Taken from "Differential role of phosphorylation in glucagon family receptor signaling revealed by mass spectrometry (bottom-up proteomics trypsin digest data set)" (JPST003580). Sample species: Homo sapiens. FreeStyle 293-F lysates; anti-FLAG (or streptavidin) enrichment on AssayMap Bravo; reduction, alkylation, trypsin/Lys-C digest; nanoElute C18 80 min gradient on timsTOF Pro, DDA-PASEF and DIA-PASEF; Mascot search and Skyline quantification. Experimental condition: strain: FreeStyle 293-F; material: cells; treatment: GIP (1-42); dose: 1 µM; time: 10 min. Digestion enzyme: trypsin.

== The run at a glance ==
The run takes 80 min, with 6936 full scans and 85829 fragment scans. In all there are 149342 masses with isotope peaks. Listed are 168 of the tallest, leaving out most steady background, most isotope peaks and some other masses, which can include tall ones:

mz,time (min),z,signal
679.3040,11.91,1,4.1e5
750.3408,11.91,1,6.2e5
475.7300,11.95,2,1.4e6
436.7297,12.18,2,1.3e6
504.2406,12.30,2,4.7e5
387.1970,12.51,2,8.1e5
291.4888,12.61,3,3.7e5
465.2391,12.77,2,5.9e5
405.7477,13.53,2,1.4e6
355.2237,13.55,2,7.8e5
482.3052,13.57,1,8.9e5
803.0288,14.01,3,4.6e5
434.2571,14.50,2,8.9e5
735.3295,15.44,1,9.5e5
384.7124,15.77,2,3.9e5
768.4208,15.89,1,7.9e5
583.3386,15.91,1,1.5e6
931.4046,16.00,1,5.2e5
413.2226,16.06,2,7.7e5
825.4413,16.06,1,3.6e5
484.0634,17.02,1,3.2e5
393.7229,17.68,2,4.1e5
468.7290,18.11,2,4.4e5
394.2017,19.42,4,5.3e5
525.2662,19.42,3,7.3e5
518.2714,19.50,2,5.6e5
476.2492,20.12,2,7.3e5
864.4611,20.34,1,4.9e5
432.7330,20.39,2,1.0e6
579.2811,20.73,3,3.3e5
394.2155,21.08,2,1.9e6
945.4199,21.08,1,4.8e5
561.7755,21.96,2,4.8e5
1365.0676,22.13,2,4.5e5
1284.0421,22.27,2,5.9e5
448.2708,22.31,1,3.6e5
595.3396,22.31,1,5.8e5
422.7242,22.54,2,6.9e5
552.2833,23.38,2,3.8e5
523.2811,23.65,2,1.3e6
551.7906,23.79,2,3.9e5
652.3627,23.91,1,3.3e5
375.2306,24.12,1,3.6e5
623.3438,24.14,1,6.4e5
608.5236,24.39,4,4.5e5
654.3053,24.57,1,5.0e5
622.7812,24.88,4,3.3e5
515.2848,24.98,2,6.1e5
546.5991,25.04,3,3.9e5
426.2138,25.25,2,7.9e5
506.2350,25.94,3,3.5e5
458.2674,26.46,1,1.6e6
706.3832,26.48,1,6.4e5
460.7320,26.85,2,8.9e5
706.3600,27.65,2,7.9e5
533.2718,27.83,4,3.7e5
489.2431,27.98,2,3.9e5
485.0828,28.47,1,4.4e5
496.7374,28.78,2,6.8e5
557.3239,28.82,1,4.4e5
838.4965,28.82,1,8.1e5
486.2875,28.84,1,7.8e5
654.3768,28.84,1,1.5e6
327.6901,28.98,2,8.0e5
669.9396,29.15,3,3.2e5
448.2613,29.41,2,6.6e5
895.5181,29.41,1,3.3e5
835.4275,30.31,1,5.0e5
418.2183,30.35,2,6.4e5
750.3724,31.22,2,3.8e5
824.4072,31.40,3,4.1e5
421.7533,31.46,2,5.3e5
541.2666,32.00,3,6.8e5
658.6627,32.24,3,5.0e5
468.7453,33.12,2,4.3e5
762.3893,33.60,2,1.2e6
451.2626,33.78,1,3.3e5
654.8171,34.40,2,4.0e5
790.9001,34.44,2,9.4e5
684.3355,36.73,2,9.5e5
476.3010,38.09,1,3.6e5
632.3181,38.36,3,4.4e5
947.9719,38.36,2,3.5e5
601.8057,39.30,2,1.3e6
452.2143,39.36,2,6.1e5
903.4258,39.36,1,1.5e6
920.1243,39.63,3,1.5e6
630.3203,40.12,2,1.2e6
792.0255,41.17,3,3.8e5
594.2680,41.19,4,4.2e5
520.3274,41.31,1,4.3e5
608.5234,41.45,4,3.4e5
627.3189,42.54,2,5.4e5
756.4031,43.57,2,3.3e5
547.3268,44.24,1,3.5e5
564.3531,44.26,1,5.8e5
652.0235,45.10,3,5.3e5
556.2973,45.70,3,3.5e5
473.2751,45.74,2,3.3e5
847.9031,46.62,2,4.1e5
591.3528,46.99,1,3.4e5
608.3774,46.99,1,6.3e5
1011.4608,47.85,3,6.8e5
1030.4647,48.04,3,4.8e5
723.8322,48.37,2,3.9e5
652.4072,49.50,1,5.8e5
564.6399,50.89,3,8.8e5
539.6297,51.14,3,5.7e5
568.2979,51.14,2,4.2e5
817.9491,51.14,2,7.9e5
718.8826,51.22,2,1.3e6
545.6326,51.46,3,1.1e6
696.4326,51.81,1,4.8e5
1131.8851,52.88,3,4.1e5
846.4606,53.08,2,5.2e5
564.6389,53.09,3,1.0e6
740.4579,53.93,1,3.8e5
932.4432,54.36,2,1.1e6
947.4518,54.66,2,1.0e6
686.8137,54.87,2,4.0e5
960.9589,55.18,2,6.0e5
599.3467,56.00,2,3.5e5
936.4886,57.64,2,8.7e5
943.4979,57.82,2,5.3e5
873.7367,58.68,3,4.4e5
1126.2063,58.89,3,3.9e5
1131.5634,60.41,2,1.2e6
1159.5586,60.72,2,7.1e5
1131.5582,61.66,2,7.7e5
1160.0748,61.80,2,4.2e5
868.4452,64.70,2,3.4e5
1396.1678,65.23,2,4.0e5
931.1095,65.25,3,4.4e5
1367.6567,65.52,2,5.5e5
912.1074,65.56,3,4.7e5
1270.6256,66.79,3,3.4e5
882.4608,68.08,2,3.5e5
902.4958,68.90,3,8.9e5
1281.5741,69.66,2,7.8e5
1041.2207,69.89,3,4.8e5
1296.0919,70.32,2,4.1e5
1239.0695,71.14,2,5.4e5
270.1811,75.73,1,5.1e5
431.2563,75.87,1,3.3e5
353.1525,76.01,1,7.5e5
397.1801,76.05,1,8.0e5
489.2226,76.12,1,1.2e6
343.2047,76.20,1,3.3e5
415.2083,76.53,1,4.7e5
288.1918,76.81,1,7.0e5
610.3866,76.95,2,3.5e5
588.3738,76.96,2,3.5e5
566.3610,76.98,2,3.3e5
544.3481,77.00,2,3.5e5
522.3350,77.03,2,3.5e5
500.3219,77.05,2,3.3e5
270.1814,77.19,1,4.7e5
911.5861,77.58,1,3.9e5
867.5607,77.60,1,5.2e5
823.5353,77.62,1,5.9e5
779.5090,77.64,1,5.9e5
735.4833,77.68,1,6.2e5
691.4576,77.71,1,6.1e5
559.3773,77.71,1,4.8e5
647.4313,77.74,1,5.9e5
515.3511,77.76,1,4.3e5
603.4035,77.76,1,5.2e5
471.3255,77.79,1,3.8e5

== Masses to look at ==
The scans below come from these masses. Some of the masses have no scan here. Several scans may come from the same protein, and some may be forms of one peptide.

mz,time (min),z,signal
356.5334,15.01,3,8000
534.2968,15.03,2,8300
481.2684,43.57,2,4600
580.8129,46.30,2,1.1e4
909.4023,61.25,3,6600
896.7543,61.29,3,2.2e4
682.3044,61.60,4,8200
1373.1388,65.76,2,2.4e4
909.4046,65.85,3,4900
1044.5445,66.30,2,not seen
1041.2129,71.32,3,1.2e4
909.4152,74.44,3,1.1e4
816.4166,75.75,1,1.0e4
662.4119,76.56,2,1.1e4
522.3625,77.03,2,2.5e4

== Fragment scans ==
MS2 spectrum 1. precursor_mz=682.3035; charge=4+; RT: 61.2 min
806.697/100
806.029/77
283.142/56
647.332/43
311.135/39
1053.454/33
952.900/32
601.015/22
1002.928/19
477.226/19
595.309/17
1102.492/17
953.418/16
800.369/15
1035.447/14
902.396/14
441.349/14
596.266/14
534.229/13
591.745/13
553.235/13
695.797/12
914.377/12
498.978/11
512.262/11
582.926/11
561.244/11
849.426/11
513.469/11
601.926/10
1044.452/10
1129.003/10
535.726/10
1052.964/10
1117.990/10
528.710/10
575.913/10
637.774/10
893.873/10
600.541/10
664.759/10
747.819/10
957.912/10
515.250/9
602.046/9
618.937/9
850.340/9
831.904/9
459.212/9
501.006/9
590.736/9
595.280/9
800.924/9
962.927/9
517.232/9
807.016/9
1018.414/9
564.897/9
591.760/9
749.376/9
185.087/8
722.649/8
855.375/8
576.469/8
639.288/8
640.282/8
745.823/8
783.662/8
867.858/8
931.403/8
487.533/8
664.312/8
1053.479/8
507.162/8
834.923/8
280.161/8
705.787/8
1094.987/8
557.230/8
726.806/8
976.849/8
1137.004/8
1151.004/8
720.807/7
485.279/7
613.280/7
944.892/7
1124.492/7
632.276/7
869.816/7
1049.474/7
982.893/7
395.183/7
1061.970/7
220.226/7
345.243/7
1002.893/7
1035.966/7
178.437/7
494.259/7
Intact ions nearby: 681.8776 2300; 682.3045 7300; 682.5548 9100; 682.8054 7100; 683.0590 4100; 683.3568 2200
Interpreted peaks:
283.142	a2+
647.332	y6+
311.135	b2+
952.900	y17++
477.226	y4+
1102.492	y20++
902.396	y16++
849.426	y8+
1044.452	y19-NH3++
1052.964	y19++
893.873	y16-NH3++
459.212	y4-H2O+
1151.004	y21-H2O++
Matches:
- YFPDVTVTWEVDGTTQTTGIENSK plus a calcium ion in place of two protons (+37.947 Da), site not determined (toss-up)

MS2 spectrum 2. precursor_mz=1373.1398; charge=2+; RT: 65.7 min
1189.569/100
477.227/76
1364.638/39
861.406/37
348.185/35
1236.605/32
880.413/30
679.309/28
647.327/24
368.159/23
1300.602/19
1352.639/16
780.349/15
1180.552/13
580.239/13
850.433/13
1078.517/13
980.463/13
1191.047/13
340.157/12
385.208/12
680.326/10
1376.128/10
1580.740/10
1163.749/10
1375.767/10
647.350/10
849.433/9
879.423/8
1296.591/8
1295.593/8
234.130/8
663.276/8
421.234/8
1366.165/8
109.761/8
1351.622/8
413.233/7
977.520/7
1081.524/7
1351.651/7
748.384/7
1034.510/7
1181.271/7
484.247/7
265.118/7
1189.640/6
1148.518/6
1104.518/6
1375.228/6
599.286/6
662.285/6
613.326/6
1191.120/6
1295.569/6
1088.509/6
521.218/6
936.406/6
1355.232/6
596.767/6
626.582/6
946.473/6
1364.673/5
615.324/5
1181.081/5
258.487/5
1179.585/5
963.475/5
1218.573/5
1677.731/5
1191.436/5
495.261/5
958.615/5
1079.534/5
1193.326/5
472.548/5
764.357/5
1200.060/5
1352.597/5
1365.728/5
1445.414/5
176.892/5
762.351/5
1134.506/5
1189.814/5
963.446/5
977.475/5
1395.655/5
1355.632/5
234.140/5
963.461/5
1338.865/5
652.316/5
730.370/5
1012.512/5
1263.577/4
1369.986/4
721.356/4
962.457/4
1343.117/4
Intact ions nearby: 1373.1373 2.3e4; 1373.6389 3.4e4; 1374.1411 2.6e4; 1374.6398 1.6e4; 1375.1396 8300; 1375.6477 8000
Interpreted peaks:
1189.569	y22++
477.227	y4+
1364.638	precursor-NH3++
861.406	b7-H2O+
348.185	y3+
1236.605	y12+
679.309	b5+
647.327	y6+
368.159	b2+
780.349	b6+
1180.552	y22-H2O++
580.239	b4+
1078.517	y10+
980.463	b8+
849.433	y8+
879.423	b7+
1296.591	b10+ isotope
1295.593	b10+
1351.622	y13+
748.384	y7+
1148.518	b9-H2O+
1181.081	y22-NH3++
1179.585	y11+
1218.573	y12-H2O+
762.351	b6-H2O+
977.475	y9+
963.461	b8-H2O+ isotope
730.370	y7-H2O+
962.457	b8-H2O+
Matches:
- (cam)-YFPDVTVTWEVDGTTQTTGIENSK (likely)

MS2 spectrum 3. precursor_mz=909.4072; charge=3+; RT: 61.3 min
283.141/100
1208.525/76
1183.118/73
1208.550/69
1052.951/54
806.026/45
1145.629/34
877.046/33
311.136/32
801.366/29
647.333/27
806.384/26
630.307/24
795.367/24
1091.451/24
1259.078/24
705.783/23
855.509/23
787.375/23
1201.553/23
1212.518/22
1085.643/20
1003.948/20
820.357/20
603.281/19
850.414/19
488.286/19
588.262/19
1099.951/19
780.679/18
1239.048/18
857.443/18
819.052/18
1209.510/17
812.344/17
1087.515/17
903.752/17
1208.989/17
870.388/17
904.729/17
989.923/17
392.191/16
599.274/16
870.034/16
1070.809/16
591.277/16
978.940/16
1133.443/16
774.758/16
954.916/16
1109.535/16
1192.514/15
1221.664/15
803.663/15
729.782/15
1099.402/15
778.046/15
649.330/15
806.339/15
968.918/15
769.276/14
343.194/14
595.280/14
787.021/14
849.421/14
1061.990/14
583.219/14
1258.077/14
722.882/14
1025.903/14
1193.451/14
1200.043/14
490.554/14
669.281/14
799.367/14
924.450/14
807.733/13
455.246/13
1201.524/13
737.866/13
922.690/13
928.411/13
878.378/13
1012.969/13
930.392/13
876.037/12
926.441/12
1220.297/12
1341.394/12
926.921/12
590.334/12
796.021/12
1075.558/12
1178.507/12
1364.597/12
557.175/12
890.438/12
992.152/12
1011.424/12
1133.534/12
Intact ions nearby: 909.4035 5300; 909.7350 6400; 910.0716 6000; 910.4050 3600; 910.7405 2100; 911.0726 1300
Interpreted peaks: nothing assigned
Matches: no peptide assigned

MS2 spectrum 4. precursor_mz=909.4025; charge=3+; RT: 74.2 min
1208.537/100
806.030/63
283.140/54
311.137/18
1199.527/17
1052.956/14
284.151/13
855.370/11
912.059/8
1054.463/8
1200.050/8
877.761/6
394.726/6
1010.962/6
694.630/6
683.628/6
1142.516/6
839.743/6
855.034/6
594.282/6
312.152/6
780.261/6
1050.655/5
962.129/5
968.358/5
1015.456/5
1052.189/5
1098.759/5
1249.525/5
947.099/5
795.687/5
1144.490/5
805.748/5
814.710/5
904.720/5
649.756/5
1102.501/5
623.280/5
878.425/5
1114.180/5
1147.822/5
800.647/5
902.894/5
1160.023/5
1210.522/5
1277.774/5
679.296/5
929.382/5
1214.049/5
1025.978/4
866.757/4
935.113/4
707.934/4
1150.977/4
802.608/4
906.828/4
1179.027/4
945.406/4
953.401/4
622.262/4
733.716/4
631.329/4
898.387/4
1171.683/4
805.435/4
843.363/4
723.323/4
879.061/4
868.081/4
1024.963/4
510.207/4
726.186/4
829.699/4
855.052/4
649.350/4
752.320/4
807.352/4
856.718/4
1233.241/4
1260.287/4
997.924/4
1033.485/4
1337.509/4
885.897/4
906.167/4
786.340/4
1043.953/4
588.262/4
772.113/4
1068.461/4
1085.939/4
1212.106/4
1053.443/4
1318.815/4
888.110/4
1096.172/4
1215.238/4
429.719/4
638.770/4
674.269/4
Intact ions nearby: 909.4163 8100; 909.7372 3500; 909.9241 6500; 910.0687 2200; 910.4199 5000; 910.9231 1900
Interpreted peaks: nothing assigned
Matches: unidentified

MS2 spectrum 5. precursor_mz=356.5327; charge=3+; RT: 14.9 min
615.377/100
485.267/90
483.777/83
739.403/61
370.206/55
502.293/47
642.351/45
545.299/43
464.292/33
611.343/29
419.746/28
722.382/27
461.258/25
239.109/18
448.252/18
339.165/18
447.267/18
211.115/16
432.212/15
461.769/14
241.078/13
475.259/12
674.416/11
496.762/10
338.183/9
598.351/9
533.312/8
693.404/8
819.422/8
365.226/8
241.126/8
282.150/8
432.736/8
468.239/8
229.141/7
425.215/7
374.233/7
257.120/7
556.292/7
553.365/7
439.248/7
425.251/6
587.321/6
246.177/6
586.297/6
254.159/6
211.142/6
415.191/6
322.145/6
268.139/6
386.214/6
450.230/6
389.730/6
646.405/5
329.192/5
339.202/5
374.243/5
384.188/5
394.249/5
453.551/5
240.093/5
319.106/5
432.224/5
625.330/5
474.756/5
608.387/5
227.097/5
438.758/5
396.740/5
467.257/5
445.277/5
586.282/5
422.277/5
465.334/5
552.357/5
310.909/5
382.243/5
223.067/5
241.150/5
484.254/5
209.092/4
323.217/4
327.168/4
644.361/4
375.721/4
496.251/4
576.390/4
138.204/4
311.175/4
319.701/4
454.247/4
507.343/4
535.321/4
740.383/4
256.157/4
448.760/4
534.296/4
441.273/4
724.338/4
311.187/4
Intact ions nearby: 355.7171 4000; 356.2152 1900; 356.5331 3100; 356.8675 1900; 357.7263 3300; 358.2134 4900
Interpreted peaks:
483.777	y8++
739.403	y6+
370.206	y6++
642.351	y5+
545.299	y4+
464.292	int(RPPL)
722.382	y6-NH3+
461.258	b8++
448.252	y7++
475.259	y8-NH3++
439.248	y7-H2O++
415.191	y3-NH3+
329.192	b3+
432.224	y3+
625.330	y5-NH3+
396.740	b7++
534.296	precursor++
311.187	b3-H2O+
Matches:
- TARPPLREQ (near certain)

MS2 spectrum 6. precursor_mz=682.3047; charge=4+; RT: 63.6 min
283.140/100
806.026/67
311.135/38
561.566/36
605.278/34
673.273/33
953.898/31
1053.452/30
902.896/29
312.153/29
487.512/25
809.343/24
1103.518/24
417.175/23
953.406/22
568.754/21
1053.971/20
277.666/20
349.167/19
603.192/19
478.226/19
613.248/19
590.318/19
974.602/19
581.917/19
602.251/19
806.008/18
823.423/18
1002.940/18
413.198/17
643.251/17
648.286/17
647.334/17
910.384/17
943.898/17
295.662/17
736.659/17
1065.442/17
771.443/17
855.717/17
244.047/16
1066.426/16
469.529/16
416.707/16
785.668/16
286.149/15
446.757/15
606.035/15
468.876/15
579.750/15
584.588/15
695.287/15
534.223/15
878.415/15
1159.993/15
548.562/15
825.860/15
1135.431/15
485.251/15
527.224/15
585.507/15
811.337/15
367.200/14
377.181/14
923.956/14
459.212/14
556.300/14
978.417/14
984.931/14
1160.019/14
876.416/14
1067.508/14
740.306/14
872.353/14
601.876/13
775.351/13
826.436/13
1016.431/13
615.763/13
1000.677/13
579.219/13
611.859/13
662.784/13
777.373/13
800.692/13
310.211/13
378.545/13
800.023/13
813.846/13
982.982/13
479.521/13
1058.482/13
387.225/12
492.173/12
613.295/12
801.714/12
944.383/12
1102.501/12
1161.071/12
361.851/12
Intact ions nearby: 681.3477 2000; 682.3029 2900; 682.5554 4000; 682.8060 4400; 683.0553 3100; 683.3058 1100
Interpreted peaks: nothing assigned
Matches: unassigned

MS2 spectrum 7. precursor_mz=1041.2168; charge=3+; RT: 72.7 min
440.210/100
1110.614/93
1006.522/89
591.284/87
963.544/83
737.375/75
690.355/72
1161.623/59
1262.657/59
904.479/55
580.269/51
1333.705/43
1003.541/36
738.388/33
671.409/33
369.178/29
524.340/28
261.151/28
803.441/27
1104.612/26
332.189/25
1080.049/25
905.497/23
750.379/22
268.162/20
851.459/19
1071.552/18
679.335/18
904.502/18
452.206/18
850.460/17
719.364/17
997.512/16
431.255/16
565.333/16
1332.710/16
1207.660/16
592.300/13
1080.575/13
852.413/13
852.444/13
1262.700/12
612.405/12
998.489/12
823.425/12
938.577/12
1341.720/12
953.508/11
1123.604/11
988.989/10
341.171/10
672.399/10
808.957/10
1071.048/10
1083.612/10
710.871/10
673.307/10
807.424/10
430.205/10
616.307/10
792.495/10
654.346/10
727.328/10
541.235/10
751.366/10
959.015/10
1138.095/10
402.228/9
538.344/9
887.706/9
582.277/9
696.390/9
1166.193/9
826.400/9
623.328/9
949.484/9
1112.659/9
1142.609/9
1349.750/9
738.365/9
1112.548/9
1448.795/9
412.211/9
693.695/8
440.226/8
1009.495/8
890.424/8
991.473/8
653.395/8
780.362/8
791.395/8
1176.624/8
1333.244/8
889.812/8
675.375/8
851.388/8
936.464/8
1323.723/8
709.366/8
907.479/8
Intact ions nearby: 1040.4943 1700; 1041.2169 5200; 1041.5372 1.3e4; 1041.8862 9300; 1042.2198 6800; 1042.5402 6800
Interpreted peaks:
440.210	b4+
1110.614	b10+
1006.522	y20++
591.284	y5+
963.544	b9+
737.375	b7+
690.355	y6+
1161.623	y11+
1262.657	y12+
580.269	int(PPAADQ)
1333.705	y13+
1003.541	y9+
671.409	int(PTVLIF)
369.178	b3+
524.340	int(PTVLI)
261.151	y2+
803.441	y7+
1104.612	y10+
332.189	y3+
1080.049	y21++
268.162	int(PVA)
1071.552	y21-NH3++
904.502	y8+
850.460	b8+
719.364	b7-H2O+
997.512	y20-H2O++
431.255	y4+
565.333	int(PVAPTV)
1332.710	y26-H2O++
1207.660	b11+
1341.720	y26++
1071.048	y21-H2O++
430.205	int(VC(cam)VA)
402.228	y7++
623.328	y12-NH3++
949.484	y19-NH3++
Matches:
- (cam)-DPVAPTVLIFPPAADQVATGTVTIVC(cam)VANK (toss-up)
- D(cam)PVAPTVLIFPPAADQVATGTVTIVC(cam)VANK (long shot)

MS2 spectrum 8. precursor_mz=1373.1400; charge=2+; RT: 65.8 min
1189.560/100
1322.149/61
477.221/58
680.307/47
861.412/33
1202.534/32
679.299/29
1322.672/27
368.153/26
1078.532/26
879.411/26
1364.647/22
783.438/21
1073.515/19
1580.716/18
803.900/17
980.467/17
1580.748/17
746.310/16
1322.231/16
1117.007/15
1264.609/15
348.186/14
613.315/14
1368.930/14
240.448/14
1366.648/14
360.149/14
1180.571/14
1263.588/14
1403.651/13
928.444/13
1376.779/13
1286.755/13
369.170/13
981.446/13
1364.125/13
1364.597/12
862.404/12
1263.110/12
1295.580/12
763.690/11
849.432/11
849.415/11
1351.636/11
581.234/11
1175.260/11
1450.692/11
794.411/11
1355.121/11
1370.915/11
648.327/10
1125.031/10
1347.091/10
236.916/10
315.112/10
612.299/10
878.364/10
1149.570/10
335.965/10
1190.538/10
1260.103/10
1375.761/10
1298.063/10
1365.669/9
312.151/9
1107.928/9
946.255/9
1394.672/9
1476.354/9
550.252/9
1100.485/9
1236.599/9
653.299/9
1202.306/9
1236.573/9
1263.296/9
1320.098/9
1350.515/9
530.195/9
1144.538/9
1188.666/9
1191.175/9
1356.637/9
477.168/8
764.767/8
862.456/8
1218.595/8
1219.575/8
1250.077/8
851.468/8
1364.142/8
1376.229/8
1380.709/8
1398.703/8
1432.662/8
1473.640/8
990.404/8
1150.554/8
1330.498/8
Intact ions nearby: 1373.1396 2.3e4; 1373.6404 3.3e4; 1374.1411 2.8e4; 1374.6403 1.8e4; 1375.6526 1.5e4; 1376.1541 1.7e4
Interpreted peaks: nothing assigned
Matches: unidentified

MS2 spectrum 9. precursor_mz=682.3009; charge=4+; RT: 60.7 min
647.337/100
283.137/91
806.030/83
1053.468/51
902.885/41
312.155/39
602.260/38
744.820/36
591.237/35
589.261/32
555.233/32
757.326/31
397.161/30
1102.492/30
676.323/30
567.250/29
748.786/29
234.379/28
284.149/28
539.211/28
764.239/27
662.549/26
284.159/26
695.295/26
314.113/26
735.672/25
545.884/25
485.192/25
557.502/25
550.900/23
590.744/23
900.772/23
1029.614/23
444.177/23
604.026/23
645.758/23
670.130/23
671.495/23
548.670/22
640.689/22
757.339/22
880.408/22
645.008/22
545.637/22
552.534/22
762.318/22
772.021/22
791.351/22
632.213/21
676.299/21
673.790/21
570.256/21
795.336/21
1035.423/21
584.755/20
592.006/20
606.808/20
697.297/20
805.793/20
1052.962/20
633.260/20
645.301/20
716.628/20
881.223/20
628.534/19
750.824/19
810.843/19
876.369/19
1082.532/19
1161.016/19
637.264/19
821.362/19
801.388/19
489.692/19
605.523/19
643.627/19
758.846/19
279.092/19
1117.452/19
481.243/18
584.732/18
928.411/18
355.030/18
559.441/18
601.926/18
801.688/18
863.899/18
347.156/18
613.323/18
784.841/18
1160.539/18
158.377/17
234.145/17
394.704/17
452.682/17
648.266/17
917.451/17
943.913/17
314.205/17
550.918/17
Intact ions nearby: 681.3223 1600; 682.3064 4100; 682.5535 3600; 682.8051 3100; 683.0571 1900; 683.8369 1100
Interpreted peaks: nothing assigned
Matches: unidentified

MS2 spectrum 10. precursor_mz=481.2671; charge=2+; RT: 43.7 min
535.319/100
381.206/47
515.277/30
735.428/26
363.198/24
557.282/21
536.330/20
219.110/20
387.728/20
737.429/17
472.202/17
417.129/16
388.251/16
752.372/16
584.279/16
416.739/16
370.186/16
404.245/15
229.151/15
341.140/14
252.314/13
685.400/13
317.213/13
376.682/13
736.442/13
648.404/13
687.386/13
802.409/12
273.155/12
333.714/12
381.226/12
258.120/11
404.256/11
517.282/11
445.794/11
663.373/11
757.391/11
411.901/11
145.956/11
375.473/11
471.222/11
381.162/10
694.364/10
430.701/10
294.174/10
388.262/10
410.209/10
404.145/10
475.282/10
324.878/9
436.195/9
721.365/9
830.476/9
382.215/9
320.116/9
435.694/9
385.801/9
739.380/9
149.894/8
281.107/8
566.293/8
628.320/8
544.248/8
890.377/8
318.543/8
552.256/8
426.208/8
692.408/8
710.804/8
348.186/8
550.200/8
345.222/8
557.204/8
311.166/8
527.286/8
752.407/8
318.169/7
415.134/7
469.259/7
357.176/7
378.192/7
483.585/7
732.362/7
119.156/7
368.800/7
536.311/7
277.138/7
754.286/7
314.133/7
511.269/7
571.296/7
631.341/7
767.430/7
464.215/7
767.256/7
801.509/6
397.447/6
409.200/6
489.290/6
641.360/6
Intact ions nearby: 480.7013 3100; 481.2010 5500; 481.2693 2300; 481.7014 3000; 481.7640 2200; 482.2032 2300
Interpreted peaks:
535.319	y5+
735.428	y7+
388.251	y4+
416.739	y8++
317.213	y3+
648.404	y6+
314.133	b3+
409.200	b4-H2O+
Matches:
- EPSLFAVAK (very likely)
From: Protein MON2 homolog (MON2, Q7Z3U7)

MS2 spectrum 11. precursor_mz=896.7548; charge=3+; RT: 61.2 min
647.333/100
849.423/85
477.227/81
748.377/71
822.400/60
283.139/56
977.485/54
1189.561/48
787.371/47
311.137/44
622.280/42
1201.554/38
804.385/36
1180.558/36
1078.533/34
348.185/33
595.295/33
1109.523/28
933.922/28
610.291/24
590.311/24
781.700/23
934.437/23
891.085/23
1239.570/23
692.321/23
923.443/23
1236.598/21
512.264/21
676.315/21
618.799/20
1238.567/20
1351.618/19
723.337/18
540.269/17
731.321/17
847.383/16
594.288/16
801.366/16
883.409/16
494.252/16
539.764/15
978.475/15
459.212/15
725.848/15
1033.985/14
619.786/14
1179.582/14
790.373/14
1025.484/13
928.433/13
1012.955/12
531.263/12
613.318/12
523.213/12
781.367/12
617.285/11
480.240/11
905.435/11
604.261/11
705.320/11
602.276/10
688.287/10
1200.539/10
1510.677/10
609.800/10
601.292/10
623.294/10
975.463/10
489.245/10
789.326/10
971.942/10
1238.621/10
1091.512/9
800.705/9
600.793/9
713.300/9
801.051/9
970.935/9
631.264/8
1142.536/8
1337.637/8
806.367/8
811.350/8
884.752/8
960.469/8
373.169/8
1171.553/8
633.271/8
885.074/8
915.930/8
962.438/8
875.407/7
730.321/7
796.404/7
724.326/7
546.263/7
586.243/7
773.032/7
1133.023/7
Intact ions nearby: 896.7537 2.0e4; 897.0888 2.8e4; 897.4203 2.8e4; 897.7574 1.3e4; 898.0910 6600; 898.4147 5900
Interpreted peaks:
647.333	y6+
849.423	y8+
477.227	y4+
748.377	y7+
822.400	b7+
283.139	a2+
977.485	y9+
1189.561	y22++
311.137	b2+
622.280	b5+
804.385	b7-H2O+
1180.558	y22-H2O++
1078.533	y10+
348.185	y3+
1109.523	b9+
933.922	y17++
610.291	y12-NH3++
590.311	y5+
891.085	precursor-NH3+++
1239.570	b10+ isotope
923.443	b8+
1236.598	y12+
512.264	int(PDVTV)
676.315	y13++
618.799	y12++
1238.567	b10+
1351.618	y13+
723.337	b6+
540.269	y10++ isotope
594.288	a5+
883.409	y16++
539.764	y10++
459.212	y4-H2O+
725.848	y14++
1033.985	y19++
1179.582	y11+
790.373	y15++
1025.484	y19-NH3++
531.263	y10-NH3++
613.318	int(PDVTVT)
523.213	b4+
781.367	y15-H2O++
480.240	y9-H2O++
905.435	b8-H2O+
604.261	b5-H2O+
705.320	b6-H2O+
609.800	y12-H2O++
489.245	y9++
1091.512	b9-H2O+
1337.637	b11+
960.469	y9-NH3+
373.169	int(VDGT)
Matches:
- YFPDVTVTWEVDGTTQTTGIENSK (near certain)

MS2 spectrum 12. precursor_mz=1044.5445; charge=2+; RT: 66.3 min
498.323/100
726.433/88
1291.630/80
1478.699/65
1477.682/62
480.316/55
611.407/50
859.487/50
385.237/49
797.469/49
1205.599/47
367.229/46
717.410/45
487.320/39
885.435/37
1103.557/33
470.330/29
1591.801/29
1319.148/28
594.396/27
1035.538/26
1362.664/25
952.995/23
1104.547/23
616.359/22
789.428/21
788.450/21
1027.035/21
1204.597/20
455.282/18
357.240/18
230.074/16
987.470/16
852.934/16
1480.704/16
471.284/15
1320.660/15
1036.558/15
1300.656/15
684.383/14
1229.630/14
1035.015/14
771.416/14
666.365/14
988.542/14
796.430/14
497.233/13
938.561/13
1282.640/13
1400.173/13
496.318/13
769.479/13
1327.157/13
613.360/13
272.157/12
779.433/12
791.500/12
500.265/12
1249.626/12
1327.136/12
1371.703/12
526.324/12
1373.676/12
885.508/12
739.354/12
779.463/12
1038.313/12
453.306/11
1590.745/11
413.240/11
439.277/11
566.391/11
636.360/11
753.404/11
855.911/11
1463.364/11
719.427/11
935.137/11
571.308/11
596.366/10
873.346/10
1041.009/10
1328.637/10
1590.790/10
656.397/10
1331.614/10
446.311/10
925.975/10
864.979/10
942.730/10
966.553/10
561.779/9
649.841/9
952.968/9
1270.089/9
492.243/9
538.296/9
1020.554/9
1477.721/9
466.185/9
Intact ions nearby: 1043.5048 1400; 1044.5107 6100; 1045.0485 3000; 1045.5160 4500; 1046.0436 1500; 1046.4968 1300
Interpreted peaks:
498.323	b5+
726.433	b7+
1291.630	y12+
480.316	b5-H2O+
611.407	b6+
859.487	y8+
385.237	b4+
797.469	b8+
367.229	b4-H2O+
717.410	y6+
487.320	y4+
1103.557	y10+
470.330	a5+
1035.538	precursor-H2O++
1362.664	y13+
616.359	y5+
788.450	y7+
1204.597	y11+
455.282	int(LLLD)
1300.656	b13+
1229.630	b12+
771.416	y7-NH3+
988.542	y9+
1282.640	b13-H2O+
769.479	a8+
272.157	b3+
1371.703	b14+
739.354	y14++
779.463	b8-H2O+
413.240	int(LLDA)
1590.790	y15+
1477.721	y14+
Matches:
- ALSLLLDASTDEAATENILK (near certain)
From: Protein MON2 homolog (MON2, Q7Z3U7)

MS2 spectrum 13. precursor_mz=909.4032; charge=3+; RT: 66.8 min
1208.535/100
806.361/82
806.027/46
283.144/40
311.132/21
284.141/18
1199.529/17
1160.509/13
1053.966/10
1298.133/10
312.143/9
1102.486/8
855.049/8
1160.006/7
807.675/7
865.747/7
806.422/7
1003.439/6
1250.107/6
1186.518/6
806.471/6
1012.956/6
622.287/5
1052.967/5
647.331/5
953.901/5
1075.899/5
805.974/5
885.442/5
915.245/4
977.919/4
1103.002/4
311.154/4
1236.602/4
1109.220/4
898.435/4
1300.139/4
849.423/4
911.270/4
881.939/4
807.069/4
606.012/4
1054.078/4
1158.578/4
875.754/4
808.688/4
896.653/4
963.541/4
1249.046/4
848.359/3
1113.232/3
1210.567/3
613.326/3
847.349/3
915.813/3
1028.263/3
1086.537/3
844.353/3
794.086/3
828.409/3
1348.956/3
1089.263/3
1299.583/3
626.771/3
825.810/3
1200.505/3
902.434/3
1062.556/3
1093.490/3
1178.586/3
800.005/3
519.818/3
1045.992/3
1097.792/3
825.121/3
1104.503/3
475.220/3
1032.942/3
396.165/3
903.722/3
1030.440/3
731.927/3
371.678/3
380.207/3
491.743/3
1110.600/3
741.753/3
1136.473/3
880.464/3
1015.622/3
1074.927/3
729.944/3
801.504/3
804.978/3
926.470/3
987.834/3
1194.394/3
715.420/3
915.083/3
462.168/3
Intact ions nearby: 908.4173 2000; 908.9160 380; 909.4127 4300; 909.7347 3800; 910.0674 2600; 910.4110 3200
Interpreted peaks:
1208.535	y22++
806.361	y22+++ isotope
806.027	y22+++
283.144	a2+
311.132	b2+
1199.529	y22-H2O++
1160.509	y21++ isotope
1102.486	y20++
855.049	y23+++
1160.006	y21++
622.287	b5+
1052.967	y19++
647.331	y6+
1236.602	y12+
849.423	y8+
1093.490	y20-H2O++
903.722	precursor-NH3+++
Matches:
- YFPDVTVTWEVDGTTQTTGIENSK with a calcium ion in place of two protons (+37.947 Da) (unlocalised) (long shot)

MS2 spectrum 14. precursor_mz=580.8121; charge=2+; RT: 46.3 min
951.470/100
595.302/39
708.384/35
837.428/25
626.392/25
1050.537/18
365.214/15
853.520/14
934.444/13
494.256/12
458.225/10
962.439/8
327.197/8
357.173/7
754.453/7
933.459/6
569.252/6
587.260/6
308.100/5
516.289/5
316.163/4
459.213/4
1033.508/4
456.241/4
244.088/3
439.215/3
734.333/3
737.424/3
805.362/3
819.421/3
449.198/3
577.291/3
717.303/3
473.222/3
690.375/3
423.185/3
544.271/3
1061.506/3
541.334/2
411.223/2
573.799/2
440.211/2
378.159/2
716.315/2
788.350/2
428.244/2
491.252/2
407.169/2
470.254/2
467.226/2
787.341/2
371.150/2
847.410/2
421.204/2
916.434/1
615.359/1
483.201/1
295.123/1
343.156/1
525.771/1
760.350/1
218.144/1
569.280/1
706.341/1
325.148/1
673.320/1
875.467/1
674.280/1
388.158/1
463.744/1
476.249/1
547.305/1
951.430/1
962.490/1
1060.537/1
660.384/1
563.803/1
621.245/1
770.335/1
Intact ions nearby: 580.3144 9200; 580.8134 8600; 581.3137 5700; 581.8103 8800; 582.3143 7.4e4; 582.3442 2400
Interpreted peaks:
626.392	y5+
853.520	y7+
754.453	y6+
308.100	b2+
737.424	y6-NH3+
407.169	b3+
760.350	b6+
Matches:
- FC(cam)VQPQLLR (very likely)
From: Protein MON2 homolog (MON2, Q7Z3U7)

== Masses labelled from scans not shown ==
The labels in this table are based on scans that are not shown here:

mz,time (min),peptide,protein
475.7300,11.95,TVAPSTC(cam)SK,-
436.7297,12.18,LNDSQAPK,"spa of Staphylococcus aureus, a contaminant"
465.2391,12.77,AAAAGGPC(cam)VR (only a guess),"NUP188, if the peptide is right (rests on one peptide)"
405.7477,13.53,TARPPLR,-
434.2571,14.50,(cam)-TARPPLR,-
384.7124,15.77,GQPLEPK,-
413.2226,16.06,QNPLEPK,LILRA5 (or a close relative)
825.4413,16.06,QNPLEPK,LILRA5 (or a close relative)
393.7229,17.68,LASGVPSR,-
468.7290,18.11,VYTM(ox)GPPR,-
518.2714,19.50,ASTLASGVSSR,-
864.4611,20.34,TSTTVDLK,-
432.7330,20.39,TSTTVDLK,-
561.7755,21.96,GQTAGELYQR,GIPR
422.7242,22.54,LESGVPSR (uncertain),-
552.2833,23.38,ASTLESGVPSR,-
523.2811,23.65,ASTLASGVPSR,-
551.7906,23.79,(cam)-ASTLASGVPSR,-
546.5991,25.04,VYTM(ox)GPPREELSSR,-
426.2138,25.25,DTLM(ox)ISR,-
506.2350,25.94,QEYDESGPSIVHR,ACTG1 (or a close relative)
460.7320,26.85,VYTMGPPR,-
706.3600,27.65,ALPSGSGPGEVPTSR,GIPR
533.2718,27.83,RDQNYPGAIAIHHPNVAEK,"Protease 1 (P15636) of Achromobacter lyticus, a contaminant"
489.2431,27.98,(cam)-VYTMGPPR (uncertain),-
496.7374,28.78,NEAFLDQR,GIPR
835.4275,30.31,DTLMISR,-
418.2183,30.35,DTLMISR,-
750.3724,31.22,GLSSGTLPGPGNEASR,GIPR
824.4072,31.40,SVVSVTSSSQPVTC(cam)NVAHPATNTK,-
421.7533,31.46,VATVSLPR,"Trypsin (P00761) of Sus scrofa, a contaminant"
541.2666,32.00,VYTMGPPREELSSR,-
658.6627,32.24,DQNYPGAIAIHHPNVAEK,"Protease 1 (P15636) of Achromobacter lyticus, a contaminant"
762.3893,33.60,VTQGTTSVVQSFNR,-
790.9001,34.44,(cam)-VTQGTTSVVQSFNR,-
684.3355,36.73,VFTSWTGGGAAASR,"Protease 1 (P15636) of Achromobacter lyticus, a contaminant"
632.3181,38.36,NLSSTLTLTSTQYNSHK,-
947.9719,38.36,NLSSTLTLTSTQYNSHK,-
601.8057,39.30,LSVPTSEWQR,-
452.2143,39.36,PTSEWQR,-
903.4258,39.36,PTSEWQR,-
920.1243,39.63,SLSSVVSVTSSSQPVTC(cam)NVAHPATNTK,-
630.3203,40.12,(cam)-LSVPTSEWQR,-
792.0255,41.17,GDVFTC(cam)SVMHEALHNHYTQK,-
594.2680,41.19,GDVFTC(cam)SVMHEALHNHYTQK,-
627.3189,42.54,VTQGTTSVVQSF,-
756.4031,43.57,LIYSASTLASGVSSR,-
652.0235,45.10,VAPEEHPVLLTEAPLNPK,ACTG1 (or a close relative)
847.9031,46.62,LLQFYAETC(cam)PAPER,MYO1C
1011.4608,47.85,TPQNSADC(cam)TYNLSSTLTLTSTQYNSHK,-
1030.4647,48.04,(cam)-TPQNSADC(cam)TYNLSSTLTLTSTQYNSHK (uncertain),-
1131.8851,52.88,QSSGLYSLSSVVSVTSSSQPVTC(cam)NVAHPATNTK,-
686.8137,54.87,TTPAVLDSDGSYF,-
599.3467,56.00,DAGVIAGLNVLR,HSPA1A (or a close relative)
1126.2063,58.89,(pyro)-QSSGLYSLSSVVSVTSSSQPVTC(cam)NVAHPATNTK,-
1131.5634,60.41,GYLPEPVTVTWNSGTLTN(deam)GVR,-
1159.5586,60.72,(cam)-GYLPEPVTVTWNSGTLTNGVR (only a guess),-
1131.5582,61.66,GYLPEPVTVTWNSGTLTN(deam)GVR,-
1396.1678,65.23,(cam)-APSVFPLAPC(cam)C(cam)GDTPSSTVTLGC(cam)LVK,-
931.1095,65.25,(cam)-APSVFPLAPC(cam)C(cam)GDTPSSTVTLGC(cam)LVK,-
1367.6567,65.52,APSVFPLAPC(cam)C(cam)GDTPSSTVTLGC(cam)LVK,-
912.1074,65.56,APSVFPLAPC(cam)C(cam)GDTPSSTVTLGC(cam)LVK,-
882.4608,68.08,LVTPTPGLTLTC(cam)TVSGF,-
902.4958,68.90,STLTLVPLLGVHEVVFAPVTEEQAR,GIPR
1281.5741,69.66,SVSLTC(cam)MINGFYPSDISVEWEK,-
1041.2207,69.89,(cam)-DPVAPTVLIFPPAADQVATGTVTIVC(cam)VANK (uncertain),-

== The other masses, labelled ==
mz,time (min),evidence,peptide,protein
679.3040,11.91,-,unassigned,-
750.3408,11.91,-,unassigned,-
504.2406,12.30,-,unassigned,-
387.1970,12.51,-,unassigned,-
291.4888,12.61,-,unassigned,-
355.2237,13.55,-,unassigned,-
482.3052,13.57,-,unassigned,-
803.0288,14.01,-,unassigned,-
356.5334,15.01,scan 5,TARPPLREQ,-
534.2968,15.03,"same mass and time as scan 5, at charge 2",TARPPLREQ,-
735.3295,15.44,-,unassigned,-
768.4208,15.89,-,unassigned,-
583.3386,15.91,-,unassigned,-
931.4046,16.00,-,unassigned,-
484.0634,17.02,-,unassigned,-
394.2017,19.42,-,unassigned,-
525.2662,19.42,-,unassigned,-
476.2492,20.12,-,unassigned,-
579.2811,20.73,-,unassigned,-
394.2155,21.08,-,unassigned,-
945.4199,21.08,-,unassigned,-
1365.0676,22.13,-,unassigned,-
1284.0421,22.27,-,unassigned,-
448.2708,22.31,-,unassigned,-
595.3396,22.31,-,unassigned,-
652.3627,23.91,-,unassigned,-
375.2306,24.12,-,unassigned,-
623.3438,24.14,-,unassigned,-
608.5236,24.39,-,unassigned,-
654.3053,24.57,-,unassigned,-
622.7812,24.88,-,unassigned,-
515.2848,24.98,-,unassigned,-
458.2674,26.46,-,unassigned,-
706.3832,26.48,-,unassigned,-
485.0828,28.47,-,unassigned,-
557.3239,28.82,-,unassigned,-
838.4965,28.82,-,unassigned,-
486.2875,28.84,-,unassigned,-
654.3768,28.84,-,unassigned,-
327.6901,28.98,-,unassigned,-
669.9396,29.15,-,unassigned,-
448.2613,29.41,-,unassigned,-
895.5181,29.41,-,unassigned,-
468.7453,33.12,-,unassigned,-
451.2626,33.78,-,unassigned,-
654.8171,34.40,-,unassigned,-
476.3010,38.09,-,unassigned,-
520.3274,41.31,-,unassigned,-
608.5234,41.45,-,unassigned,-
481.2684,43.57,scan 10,EPSLFAVAK,MON2
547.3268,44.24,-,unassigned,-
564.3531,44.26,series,"likely an ethoxylated polymer, in a series 44.026 Da apart in neutral mass",-
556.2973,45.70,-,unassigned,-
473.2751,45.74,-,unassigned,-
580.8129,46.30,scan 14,FC(cam)VQPQLLR,MON2
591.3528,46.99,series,"likely an ethoxylated polymer, in a series 44.026 Da apart in neutral mass",-
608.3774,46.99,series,"likely an ethoxylated polymer, in a series 44.026 Da apart in neutral mass",-
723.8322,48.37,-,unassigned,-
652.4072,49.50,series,"likely an ethoxylated polymer, in a series 44.026 Da apart in neutral mass",-
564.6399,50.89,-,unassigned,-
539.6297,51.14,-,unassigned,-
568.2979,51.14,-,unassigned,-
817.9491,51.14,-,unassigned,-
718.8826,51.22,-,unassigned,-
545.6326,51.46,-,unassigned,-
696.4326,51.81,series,"likely an ethoxylated polymer, in a series 44.026 Da apart in neutral mass",-
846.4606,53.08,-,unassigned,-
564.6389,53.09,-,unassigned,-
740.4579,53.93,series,"likely an ethoxylated polymer, in a series 44.026 Da apart in neutral mass",-
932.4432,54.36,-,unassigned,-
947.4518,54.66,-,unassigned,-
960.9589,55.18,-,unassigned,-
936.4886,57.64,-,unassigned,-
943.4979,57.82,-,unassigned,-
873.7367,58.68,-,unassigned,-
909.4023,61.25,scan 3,unassigned,-
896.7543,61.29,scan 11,YFPDVTVTWEVDGTTQTTGIENSK,-
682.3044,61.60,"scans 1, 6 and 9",YFPDVTVTWEVDGTTQTTGIENSK with a calcium ion in place of two protons (+37.947 Da); the site is not settled (only a guess),-
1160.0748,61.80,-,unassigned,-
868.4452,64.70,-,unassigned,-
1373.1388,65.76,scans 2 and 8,(cam)-YFPDVTVTWEVDGTTQTTGIENSK (uncertain),-
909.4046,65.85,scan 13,"YFPDVTVTWEVDGTTQTTGIENSK and a calcium ion in place of two protons (+37.947 Da), position not fixed by the fragments (only a guess)",-
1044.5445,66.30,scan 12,ALSLLLDASTDEAATENILK,MON2
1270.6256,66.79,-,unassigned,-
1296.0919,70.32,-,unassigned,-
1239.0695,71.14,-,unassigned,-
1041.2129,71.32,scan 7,(cam)-DPVAPTVLIFPPAADQVATGTVTIVC(cam)VANK (uncertain),-
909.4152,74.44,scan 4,unassigned,-
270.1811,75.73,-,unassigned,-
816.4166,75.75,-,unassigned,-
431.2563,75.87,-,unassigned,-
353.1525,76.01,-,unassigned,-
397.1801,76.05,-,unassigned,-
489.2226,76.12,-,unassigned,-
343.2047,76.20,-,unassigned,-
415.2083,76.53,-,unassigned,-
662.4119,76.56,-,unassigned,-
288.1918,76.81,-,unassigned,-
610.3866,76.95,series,"likely an ethoxylated polymer, in a series 44.026 Da apart in neutral mass",-
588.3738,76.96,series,"likely an ethoxylated polymer, in a series 44.026 Da apart in neutral mass",-
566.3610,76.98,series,"likely an ethoxylated polymer, in a series 44.026 Da apart in neutral mass",-
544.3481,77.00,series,"likely an ethoxylated polymer, in a series 44.026 Da apart in neutral mass",-
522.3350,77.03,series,"likely an ethoxylated polymer, in a series 44.026 Da apart in neutral mass",-
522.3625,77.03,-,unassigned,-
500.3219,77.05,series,"likely an ethoxylated polymer, in a series 44.026 Da apart in neutral mass",-
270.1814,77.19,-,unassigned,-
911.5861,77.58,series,"likely an ethoxylated polymer, in a series 44.026 Da apart in neutral mass",-
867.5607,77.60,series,"likely an ethoxylated polymer, in a series 44.026 Da apart in neutral mass",-
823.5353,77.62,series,"likely an ethoxylated polymer, in a series 44.026 Da apart in neutral mass",-
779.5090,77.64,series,"likely an ethoxylated polymer, in a series 44.026 Da apart in neutral mass",-
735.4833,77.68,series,"likely an ethoxylated polymer, in a series 44.026 Da apart in neutral mass",-
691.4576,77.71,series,"likely an ethoxylated polymer, in a series 44.026 Da apart in neutral mass",-
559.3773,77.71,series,"likely an ethoxylated polymer, in a series 44.026 Da apart in neutral mass",-
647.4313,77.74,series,"likely an ethoxylated polymer, in a series 44.026 Da apart in neutral mass",-
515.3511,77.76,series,"likely an ethoxylated polymer, in a series 44.026 Da apart in neutral mass",-
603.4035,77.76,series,"likely an ethoxylated polymer, in a series 44.026 Da apart in neutral mass",-
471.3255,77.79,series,"likely an ethoxylated polymer, in a series 44.026 Da apart in neutral mass",-

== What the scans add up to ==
- Scans 10, 12 and 14: 3 peptides of Protein MON2 homolog (MON2, Q7Z3U7). These scans cover residues 362-370, 564-583 and 789-797 of its 1717 residues.